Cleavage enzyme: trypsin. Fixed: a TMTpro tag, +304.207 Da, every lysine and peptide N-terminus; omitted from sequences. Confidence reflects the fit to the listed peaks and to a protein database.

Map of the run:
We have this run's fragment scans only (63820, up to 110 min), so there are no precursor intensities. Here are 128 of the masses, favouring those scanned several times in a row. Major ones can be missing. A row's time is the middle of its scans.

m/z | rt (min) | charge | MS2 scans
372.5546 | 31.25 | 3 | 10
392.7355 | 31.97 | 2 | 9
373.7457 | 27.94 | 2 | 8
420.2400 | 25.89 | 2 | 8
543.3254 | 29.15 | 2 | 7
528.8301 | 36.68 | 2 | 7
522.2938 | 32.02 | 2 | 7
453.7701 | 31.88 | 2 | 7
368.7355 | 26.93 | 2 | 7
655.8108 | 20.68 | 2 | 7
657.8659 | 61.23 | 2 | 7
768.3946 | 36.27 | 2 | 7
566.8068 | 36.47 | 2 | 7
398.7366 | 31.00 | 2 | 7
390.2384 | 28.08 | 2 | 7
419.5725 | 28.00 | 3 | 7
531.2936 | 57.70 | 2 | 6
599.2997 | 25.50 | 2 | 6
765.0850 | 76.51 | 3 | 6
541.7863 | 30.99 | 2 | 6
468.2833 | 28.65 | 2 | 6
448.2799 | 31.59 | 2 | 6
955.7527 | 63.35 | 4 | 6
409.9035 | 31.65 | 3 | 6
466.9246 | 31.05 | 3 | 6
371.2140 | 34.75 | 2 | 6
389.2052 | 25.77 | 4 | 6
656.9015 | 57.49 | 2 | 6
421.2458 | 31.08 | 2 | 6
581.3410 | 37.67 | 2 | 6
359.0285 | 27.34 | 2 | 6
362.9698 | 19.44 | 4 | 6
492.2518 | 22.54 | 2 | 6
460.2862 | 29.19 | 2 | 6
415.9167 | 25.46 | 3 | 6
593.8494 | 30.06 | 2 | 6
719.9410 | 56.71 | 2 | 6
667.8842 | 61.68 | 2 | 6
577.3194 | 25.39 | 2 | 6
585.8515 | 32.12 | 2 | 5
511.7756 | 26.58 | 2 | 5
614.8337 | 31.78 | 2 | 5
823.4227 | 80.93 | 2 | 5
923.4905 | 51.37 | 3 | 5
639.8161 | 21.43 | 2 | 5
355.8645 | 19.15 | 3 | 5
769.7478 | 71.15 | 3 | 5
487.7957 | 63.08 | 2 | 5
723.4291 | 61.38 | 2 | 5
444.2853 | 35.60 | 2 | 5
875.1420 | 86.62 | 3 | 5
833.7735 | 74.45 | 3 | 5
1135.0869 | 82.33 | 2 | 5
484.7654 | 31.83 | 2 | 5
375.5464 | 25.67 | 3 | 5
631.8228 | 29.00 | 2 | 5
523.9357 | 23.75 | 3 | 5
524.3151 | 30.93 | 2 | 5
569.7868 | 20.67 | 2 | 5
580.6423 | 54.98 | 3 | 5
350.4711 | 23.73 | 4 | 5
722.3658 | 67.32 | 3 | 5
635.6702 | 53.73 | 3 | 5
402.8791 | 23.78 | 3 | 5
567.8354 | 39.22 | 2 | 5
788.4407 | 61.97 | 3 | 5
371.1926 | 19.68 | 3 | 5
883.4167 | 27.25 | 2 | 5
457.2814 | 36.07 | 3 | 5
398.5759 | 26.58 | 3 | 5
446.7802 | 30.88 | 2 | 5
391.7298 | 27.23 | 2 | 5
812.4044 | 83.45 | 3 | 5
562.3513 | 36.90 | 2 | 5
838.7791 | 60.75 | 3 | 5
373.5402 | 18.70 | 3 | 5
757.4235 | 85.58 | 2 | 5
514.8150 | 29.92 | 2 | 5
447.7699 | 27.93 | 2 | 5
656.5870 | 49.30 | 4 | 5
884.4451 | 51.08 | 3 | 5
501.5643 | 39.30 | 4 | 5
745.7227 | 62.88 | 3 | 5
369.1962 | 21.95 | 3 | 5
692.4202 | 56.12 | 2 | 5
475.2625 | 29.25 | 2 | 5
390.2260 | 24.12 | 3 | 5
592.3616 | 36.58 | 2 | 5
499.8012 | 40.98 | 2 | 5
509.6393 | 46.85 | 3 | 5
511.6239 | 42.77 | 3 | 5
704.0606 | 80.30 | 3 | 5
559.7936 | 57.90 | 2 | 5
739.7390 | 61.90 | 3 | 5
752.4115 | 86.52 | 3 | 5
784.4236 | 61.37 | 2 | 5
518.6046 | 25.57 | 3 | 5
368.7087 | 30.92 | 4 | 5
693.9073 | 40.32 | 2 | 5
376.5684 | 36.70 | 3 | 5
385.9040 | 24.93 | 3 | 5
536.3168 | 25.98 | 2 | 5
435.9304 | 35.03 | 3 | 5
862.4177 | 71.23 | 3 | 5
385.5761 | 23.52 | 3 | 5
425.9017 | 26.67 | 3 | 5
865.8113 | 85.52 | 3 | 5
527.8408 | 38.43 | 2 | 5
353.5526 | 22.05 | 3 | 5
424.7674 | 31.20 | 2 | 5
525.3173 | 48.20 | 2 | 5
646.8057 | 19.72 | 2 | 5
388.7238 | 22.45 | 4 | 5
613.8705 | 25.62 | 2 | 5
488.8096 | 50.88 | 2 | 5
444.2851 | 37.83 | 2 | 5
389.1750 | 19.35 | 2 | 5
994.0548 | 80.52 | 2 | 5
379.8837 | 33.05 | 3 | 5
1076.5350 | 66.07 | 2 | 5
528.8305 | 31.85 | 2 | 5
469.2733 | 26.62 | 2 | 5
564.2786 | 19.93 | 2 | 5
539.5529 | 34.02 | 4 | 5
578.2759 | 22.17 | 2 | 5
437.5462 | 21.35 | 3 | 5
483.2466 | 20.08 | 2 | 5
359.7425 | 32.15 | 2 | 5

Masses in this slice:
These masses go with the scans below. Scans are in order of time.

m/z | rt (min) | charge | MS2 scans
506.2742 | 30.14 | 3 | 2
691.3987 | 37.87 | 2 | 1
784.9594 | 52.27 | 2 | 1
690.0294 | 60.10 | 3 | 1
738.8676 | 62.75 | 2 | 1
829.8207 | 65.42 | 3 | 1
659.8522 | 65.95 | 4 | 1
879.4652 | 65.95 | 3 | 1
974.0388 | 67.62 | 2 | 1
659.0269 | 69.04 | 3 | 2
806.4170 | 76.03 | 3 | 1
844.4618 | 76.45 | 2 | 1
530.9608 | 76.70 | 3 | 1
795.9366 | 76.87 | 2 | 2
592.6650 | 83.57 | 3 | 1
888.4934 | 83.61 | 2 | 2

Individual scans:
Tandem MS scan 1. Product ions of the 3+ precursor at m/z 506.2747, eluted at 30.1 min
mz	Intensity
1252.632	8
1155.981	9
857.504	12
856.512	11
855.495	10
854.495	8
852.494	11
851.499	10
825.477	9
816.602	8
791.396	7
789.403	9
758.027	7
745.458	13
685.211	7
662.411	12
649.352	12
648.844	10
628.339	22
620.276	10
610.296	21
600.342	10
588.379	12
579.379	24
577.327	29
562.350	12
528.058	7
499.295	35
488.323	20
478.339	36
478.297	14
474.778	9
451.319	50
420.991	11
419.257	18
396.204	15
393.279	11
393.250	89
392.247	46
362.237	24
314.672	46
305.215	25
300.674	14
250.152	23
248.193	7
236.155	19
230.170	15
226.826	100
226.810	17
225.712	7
Peak identities: 250.152 [b2++], 305.215 [tag ion], 314.672 [b3++], 362.237 [b1], 396.204 [b4++], 451.319 [y1], 499.295 [b2], 562.350 [y2-NH3], 579.379 [y2], 600.342 [a3], 628.339 [b3], 791.396 [b4], 825.477 [y4-CH4SO]
First choice: GHEYM(+15.99)QK
Confidence: 99%
Other candidates: none close

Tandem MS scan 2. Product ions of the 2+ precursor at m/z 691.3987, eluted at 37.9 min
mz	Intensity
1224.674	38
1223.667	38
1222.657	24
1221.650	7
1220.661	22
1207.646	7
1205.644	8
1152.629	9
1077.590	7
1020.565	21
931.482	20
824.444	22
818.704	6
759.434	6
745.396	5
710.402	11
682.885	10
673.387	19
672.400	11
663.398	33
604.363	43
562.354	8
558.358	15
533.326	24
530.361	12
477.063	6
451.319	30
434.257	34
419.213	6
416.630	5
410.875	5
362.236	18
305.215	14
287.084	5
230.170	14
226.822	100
Peak identities: 305.215 [tag ion], 362.236 [b1], 451.319 [y1], 530.361 [a3], 558.358 [b3], 672.400 [b4], 682.885 [parent-NH3++], 710.402 [y4], 759.434 [b5], 824.444 [y5], 931.482 [b7], 1020.565 [y7]
First choice: GPVNSGDK
Confidence: 99%
Other candidates: none close

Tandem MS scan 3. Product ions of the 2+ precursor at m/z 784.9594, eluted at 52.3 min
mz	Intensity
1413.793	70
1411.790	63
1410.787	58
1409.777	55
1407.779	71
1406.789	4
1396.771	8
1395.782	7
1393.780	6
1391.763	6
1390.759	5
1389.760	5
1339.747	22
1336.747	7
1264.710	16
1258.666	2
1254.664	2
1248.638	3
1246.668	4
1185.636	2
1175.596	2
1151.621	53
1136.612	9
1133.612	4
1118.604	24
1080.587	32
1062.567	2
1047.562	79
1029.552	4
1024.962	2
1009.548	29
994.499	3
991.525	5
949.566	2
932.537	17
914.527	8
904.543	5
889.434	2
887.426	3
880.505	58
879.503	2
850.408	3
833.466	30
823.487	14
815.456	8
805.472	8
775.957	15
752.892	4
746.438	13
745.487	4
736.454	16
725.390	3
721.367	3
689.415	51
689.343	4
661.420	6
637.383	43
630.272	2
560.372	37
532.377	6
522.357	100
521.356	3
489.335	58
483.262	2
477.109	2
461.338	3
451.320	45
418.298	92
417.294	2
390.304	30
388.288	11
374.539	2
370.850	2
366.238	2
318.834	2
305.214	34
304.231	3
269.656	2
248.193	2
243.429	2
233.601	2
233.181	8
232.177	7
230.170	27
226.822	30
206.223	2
Peak identities: 305.214 [tag ion], 390.304 [a1], 418.298 [b1], 451.320 [y1], 461.338 [a2], 489.335 [b2], 522.357 [y2], 532.377 [a3], 560.372 [b3], 637.383 [y3], 661.420 [a4], 689.415 [b4], 736.454 [y4], 746.438 [b5], 775.957 [parent-H2O++], 805.472 [y5-H2O], 815.456 [b6-H2O], 823.487 [y5], 833.466 [b6], 880.505 [y6], 904.543 [a7], 914.527 [b7-H2O], 932.537 [b7], 1009.548 [y7], 1029.552 [b8-H2O], 1047.562 [b8], 1062.567 [y8-H2O], 1080.587 [y8], 1118.604 [b9], 1133.612 [y9-H2O], 1151.621 [y9]
First choice: LAAEGSVDAK
Confidence: 99%
Other candidates: none close

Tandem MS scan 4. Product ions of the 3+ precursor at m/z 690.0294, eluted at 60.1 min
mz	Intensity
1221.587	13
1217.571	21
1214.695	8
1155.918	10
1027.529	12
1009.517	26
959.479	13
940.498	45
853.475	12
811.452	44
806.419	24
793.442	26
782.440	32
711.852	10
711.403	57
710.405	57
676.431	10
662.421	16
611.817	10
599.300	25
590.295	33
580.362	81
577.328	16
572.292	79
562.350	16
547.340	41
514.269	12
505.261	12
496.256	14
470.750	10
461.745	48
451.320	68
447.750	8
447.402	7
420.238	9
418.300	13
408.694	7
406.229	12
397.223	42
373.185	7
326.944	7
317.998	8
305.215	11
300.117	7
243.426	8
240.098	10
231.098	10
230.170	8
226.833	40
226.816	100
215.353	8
Peak identities: 231.098 [internal TE], 305.215 [tag ion], 418.300 [b1], 451.320 [y1], 547.340 [b2], 562.350 [y2-H2O], 580.362 [y2], 710.405 [b3], 711.403 [y3], 782.440 [y4], 793.442 [b4-H2O], 811.452 [b4], 853.475 [y5], 940.498 [b5], 1009.517 [b6-H2O], 1027.529 [b6]
First choice: IEYTESTSAAMEK
Confidence: 98%
Other candidates: none close

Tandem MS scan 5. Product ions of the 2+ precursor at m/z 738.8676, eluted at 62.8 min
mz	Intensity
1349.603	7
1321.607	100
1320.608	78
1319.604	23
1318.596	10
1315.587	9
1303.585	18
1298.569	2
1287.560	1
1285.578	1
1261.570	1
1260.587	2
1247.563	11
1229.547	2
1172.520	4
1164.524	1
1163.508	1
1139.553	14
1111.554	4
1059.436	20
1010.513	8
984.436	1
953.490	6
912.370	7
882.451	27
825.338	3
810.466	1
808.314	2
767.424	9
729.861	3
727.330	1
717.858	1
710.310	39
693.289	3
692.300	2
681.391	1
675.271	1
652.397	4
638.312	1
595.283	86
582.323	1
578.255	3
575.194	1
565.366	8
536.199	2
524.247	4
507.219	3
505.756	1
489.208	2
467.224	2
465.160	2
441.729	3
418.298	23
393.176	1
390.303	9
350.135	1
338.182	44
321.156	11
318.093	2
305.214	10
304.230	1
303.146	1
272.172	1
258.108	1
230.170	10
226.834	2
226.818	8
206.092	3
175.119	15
Peak identities: 175.119 [y1], 258.108 [internal AGE], 305.214 [tag ion], 318.093 [internal SDD], 321.156 [y2-NH3], 338.182 [y2], 350.135 [internal FSD], 390.303 [a1], 418.298 [b1], 465.160 [internal FSDD], 467.224 [y3], 507.219 [y4-NH3], 524.247 [y4], 565.366 [b2], 578.255 [y5-NH3], 595.283 [y5], 652.397 [b3], 692.300 [y6-H2O], 693.289 [y6-NH3], 710.310 [y6], 729.861 [parent-H2O++], 767.424 [b4], 808.314 [y7-NH3], 825.338 [y7], 882.451 [b5], 912.370 [y8], 953.490 [b6], 1010.513 [b7], 1059.436 [y9], 1111.554 [a8], 1139.553 [b8]
First choice: LFSDDAGEYR
Confidence: 99%
Other candidates: none close

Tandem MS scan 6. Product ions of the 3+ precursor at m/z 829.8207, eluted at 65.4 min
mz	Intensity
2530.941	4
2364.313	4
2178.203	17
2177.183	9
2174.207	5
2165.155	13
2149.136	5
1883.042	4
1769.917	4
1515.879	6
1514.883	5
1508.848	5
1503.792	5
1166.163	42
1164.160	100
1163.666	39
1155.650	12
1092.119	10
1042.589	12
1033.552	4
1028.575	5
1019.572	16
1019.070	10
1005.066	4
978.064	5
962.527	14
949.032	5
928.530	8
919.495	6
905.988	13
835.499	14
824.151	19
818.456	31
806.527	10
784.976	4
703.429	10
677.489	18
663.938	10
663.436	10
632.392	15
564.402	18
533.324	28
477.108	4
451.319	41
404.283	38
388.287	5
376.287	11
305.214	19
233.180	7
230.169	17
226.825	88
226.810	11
Peak identities: 305.214 [tag ion], 376.287 [a1], 404.283 [b1], 451.319 [y1], 533.324 [b2], 564.402 [y2], 632.392 [b3], 663.436 [y6++], 663.938 [y6++ iso1], 677.489 [y3], 703.429 [b4], 784.976 [y8++], 806.527 [y4], 818.456 [b5], 824.151 [parent-NH3+++], 835.499 [y9++], 905.988 [b11++], 919.495 [b6], 928.530 [y11++], 962.527 [b12++], 978.064 [y12++], 1019.070 [b13++], 1019.572 [b13++ iso1], 1033.552 [b7], 1042.589 [y13++]
First choice: VEVADTNESKELLK
Confidence: 99%
Other candidates: none close

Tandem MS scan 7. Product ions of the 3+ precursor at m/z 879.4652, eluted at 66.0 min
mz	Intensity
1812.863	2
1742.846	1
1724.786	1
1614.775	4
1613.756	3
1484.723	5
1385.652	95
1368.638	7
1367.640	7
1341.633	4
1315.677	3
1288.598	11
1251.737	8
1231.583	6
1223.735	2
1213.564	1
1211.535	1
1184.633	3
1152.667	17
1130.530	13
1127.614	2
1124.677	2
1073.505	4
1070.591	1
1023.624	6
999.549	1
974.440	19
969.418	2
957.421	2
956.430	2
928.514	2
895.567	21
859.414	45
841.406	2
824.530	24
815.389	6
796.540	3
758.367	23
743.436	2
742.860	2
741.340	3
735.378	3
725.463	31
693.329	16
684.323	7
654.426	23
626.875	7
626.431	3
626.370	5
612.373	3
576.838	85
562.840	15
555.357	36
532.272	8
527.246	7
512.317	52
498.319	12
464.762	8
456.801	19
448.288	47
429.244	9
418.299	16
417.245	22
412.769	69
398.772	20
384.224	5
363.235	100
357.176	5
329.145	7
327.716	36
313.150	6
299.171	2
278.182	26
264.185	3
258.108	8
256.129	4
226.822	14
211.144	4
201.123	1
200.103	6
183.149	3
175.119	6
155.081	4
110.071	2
Peak identities: 110.071 [imm. H], 155.081 [internal PG], 175.119 [y1], 200.103 [internal AQ], 256.129 [internal PGT], 258.108 [internal QE], 278.182 [b2++], 299.171 [internal VAQ], 313.150 [internal PGTG], 327.716 [b3++], 329.145 [internal AQE], 357.176 [internal QEV], 363.235 [b4++], 412.769 [b5++], 417.245 [y3], 418.299 [b1], 448.288 [b6++], 512.317 [b7++], 527.246 [internal PGTGVD], 532.272 [y4], 555.357 [b2], 576.838 [b8++], 626.370 [b9++], 626.431 [a3], 626.875 [b9++ iso1], 654.426 [b3], 684.323 [y13-H2O++], 693.329 [y13++], 725.463 [b4], 741.340 [y6-NH3], 742.860 [y14++], 758.367 [y6], 796.540 [a5], 824.530 [b5], 841.406 [y7-H2O], 859.414 [y7], 895.567 [b6], 956.430 [y8-H2O], 957.421 [y8-NH3], 974.440 [y8], 1023.624 [b7], 1073.505 [y9], 1124.677 [a8], 1130.530 [y10], 1152.667 [b8], 1213.564 [y11-H2O], 1223.735 [a9], 1231.583 [y11], 1251.737 [b9], 1288.598 [y12], 1367.640 [y13-H2O], 1368.638 [y13-NH3], 1385.652 [y13], 1484.723 [y14], 1613.756 [y15], 1724.786 [y16-NH3], 1812.863 [y17]
First choice: IHVAVAQEVPGTGVDTPEDLER
Confidence: 99%
Other candidates: none close

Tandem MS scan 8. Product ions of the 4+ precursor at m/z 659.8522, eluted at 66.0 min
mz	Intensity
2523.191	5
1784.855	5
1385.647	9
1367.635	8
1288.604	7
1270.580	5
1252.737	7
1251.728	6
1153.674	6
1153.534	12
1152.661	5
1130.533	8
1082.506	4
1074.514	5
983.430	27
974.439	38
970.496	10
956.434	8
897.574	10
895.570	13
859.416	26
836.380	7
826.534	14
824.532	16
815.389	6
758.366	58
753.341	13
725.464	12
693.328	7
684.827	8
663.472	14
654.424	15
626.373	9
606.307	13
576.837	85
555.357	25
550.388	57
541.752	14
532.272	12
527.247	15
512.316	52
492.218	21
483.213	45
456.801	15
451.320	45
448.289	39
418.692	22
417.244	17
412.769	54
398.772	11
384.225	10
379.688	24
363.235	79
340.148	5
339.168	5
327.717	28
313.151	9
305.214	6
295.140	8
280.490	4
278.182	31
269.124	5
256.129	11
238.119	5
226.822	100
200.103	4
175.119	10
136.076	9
Same neutral mass as scan 7, at another charge and at about the same time. Shared peaks include scan 7's y4, y6, y7, y8, y10, y12, y13 and y13++.
Peak identities: 175.119 [y1], 200.103 [internal AQ], 238.119 [internal PGT-H2O], 256.129 [internal PGT], 278.182 [b2++], 305.214 [tag ion], 313.151 [internal PGTG], 327.717 [b3++], 363.235 [b4++], 379.688 [y6++], 412.769 [b5++], 417.244 [y3], 448.289 [b6++], 512.316 [b7++], 527.247 [internal PGTGVD], 532.272 [y4], 555.357 [b2], 576.837 [b8++], 626.373 [b9++], 654.424 [b3], 693.328 [y13++], 725.464 [b4], 758.366 [y6], 824.532 [b5], 859.416 [y7], 895.570 [b6], 956.434 [y8-H2O], 974.439 [y8], 1130.533 [y10], 1152.661 [b8], 1153.674 [b8 iso1], 1251.728 [b9], 1252.737 [b9 iso1], 1270.580 [y12-H2O], 1288.604 [y12], 1367.635 [y13-H2O], 1385.647 [y13]
First choice: IHVAVAQEVPGTGVDTPEDLER
Confidence: 99%
Other candidates: none close
Looks chimeric with: EGDM(+15.99)TEVAYIVK (3+), giving 451.320 [y1], 550.388 [y2], 606.307 [b3], 663.472 [y3], 753.341 [b4], 826.534 [y4], 897.574 [y5], 983.430 [b6], 1082.506 [b7], 1153.534 [b8]

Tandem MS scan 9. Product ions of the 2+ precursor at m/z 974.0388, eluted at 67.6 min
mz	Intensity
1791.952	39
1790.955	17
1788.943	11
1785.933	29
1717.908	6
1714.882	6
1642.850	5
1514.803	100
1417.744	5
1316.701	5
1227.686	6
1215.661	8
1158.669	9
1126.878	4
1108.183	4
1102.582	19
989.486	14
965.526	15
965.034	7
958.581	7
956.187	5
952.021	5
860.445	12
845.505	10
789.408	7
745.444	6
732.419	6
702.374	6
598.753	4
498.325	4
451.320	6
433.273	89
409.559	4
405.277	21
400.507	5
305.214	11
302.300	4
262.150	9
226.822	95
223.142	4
Peak identities: 262.150 [y2], 305.214 [tag ion], 405.277 [a1], 433.273 [b1], 702.374 [y6], 732.419 [b4], 789.408 [y7], 845.505 [b5], 860.445 [y8], 958.581 [b6], 965.034 [parent-H2O++], 965.526 [parent-NH3++], 989.486 [y9], 1102.582 [y10], 1158.669 [b8], 1215.661 [y11], 1227.686 [b9-H2O], 1316.701 [y12], 1417.744 [y13], 1514.803 [y14]
First choice: QPTTIIEASPLTESR
Confidence: 99%
Other candidates: none close

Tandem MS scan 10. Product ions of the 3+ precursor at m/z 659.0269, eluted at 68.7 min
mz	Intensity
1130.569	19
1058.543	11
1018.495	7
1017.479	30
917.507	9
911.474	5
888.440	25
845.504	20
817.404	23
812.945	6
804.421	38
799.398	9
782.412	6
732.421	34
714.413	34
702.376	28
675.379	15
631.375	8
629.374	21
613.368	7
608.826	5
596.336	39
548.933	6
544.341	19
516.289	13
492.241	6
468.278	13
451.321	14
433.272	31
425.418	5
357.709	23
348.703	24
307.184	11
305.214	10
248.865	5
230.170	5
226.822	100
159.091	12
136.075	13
Compared with scan 9, the neutral mass is about 28.00 Da heavier. Shared peaks include that scan's b1, b4, b5 and y6. Shifted by that mass: scan 9's y7 to 817.404, y8 to 888.440, y9 to 1017.479, y10 to 1130.569.
Peak identities: 305.214 [tag ion], 433.272 [b1], 492.241 [y4], 613.368 [b3-H2O], 631.375 [b3], 702.376 [y6], 714.413 [b4-H2O], 732.421 [b4], 799.398 [y7-H2O], 817.404 [y7], 845.504 [b5], 888.440 [y8], 1017.479 [y9], 1130.569 [y10]
First choice: QPTTIIEAS(+27.99)PLTESR
Confidence: 90%
Other candidates: none close

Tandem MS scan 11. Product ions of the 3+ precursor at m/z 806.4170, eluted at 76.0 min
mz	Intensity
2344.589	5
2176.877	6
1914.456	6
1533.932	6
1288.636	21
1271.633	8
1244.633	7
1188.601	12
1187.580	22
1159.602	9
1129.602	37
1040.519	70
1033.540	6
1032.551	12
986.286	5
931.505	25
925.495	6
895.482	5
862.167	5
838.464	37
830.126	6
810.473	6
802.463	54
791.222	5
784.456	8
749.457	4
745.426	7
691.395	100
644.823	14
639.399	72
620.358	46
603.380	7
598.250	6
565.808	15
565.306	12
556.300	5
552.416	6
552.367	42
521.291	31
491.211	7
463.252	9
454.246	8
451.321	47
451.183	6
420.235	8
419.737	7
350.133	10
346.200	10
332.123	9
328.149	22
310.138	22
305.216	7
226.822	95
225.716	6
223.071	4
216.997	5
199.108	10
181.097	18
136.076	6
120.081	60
Peak identities: 120.081 [imm. F], 136.076 [imm. Y], 181.097 [internal TP-H2O], 199.108 [internal TP], 305.216 [tag ion], 310.138 [internal PTE-H2O], 328.149 [internal PTE], 332.123 [internal FSD-H2O], 350.133 [internal FSD], 451.183 [internal SDFT], 451.321 [y1], 491.211 [internal PTEY], 521.291 [b2], 552.367 [y2], 556.300 [y7-H2O++], 565.306 [y7++], 565.808 [y7++ iso1], 620.358 [b3], 639.399 [y3], 691.395 [b4], 784.456 [y4-H2O], 802.463 [y4], 810.473 [a5], 838.464 [b5], 925.495 [b6], 931.505 [y5], 1032.551 [y6], 1040.519 [b7], 1129.602 [y7], 1159.602 [a8], 1187.580 [b8], 1288.636 [b9]
First choice: TN(+0.98)VAFSDFTPTEYSTK
Confidence: 98%
Other candidates: none close

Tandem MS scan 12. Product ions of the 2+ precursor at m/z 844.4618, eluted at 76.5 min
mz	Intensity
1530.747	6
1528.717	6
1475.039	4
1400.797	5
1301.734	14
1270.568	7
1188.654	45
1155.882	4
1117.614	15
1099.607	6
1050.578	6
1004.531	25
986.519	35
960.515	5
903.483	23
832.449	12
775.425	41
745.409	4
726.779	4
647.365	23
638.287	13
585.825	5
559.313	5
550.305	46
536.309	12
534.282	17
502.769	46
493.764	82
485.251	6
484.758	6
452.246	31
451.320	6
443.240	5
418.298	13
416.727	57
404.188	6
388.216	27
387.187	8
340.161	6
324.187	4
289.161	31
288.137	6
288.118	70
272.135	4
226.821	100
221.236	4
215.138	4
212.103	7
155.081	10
Peak identities: 288.118 [y3], 387.187 [y4], 534.282 [b2], 647.365 [b3], 775.425 [b4], 832.449 [b5], 903.483 [b6], 986.519 [b7-H2O], 1004.531 [b7], 1099.607 [b8-H2O], 1117.614 [b8], 1188.654 [b9], 1301.734 [b10], 1400.797 [b11]
First choice: NDLQGATLAIVPGD
Confidence: 99%
Other candidates: none close

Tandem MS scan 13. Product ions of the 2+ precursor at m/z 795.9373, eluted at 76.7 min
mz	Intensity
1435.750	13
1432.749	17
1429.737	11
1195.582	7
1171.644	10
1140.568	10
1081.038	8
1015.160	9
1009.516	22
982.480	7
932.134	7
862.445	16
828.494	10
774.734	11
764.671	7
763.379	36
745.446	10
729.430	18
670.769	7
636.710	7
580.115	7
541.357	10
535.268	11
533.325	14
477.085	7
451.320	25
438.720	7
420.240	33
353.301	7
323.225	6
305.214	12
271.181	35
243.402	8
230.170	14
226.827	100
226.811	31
Peak identities: 305.214 [tag ion], 420.240 [b1], 451.320 [y1], 535.268 [b2], 729.430 [y3], 763.379 [b4], 828.494 [y4], 862.445 [b5], 1009.516 [b6], 1140.568 [b7], 1171.644 [y7]
First choice: N(+0.98)DIDVFMK
Confidence: 99%
Other candidates: none close

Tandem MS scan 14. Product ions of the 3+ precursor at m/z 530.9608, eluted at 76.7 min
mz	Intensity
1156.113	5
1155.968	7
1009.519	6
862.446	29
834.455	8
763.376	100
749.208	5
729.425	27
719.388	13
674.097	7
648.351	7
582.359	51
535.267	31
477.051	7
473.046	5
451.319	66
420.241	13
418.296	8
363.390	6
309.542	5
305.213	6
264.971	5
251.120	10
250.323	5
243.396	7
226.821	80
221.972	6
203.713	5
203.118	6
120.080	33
The same neutral mass as scan 13, at another charge and at about the same time. Shared peaks include that scan's b1, b2, b4, b5, b6, y1 and y3.
Peak identities: 120.080 [imm. F], 305.213 [tag ion], 420.241 [b1], 451.319 [y1], 535.267 [b2], 582.359 [y2], 648.351 [b3], 729.425 [y3], 763.376 [b4], 834.455 [a5], 862.446 [b5], 1009.519 [b6]
First choice: N(+0.98)DIDVFMK
Confidence: 99%
Other candidates: none close

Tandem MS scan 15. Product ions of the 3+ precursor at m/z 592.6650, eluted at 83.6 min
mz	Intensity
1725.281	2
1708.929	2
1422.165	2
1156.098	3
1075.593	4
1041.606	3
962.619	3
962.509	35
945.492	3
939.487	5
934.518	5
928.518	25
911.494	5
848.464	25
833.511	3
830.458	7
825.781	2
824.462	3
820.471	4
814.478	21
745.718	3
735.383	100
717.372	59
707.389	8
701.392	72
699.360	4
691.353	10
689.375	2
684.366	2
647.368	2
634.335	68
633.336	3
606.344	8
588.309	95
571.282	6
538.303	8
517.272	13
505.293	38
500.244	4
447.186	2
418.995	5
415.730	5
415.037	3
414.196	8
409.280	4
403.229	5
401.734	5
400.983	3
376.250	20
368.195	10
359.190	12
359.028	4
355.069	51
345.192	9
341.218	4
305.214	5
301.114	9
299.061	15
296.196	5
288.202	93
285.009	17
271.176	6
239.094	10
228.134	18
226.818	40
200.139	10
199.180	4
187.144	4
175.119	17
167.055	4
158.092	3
Peak identities: 158.092 [y1-NH3], 175.119 [y1], 200.139 [internal LN-CO], 228.134 [internal LN], 271.176 [y2-NH3], 288.202 [y2], 301.114 [internal AND], 305.214 [tag ion], 341.218 [internal LNL], 376.250 [b1], 403.229 [y3], 414.196 [internal IAND], 500.244 [y4-NH3], 505.293 [b2], 517.272 [y4], 571.282 [y5-NH3], 588.309 [y5], 606.344 [a3], 634.335 [b3], 684.366 [y6-NH3], 701.392 [y6], 707.389 [a4], 717.372 [b4-H2O], 735.383 [b4], 814.478 [y7], 820.471 [a5], 830.458 [b5-H2O], 848.464 [b5], 911.494 [y8-NH3], 928.518 [y8], 934.518 [a6], 962.509 [b6], 1041.606 [y9], 1075.593 [b7]
First choice: AEETLNLIANDIR
Confidence: 65%
Other candidates: AEETLNLIANDLR (35%)

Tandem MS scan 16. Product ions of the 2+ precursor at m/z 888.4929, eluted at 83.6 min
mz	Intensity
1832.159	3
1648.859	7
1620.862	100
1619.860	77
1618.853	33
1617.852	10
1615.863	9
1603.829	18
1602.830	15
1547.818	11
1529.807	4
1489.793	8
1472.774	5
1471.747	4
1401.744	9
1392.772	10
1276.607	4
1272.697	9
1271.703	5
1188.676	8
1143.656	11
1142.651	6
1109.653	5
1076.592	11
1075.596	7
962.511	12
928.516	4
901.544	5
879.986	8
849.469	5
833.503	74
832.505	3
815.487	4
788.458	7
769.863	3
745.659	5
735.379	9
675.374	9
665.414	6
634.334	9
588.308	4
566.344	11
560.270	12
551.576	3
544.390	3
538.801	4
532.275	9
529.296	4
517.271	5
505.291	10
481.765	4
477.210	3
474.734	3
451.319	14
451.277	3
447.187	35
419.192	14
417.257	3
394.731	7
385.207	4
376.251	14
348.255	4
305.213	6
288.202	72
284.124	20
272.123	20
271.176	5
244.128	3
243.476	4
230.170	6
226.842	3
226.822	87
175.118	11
Peak identities: 175.118 [y1], 271.176 [y2-NH3], 288.202 [y2], 305.213 [tag ion], 348.255 [a1], 376.251 [b1], 505.291 [b2], 517.271 [y4], 588.308 [y5], 634.334 [b3], 735.379 [b4], 879.986 [parent-NH3++], 928.516 [y8], 962.511 [b6], 1075.596 [b7], 1142.651 [y10], 1188.676 [b8], 1271.703 [y11], 1471.747 [b11-NH3]
First choice: AEETLNLIANDIR
Confidence: 65%
Other candidates: AEETLNLIANDLR (35%)

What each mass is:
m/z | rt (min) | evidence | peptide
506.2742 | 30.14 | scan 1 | GHEYM(+15.99)QK
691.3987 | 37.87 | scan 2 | GPVNSGDK
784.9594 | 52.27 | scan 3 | LAAEGSVDAK
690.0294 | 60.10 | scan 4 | IEYTESTSAAMEK
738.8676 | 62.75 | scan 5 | LFSDDAGEYR
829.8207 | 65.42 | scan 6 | VEVADTNESKELLK
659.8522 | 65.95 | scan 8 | IHVAVAQEVPGTGVDTPEDLER
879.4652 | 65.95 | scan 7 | IHVAVAQEVPGTGVDTPEDLER
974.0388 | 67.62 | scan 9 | QPTTIIEASPLTESR
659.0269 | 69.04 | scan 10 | QPTTIIEAS(+27.99)PLTESR
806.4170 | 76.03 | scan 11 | TN(+0.98)VAFSDFTPTEYSTK
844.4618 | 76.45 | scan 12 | NDLQGATLAIVPGD
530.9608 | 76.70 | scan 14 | N(+0.98)DIDVFMK
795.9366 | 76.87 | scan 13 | N(+0.98)DIDVFMK
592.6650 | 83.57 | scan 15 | AEETLNLIANDIR (I or L uncertain)
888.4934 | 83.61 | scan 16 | AEETLNLIANDIR (I or L uncertain)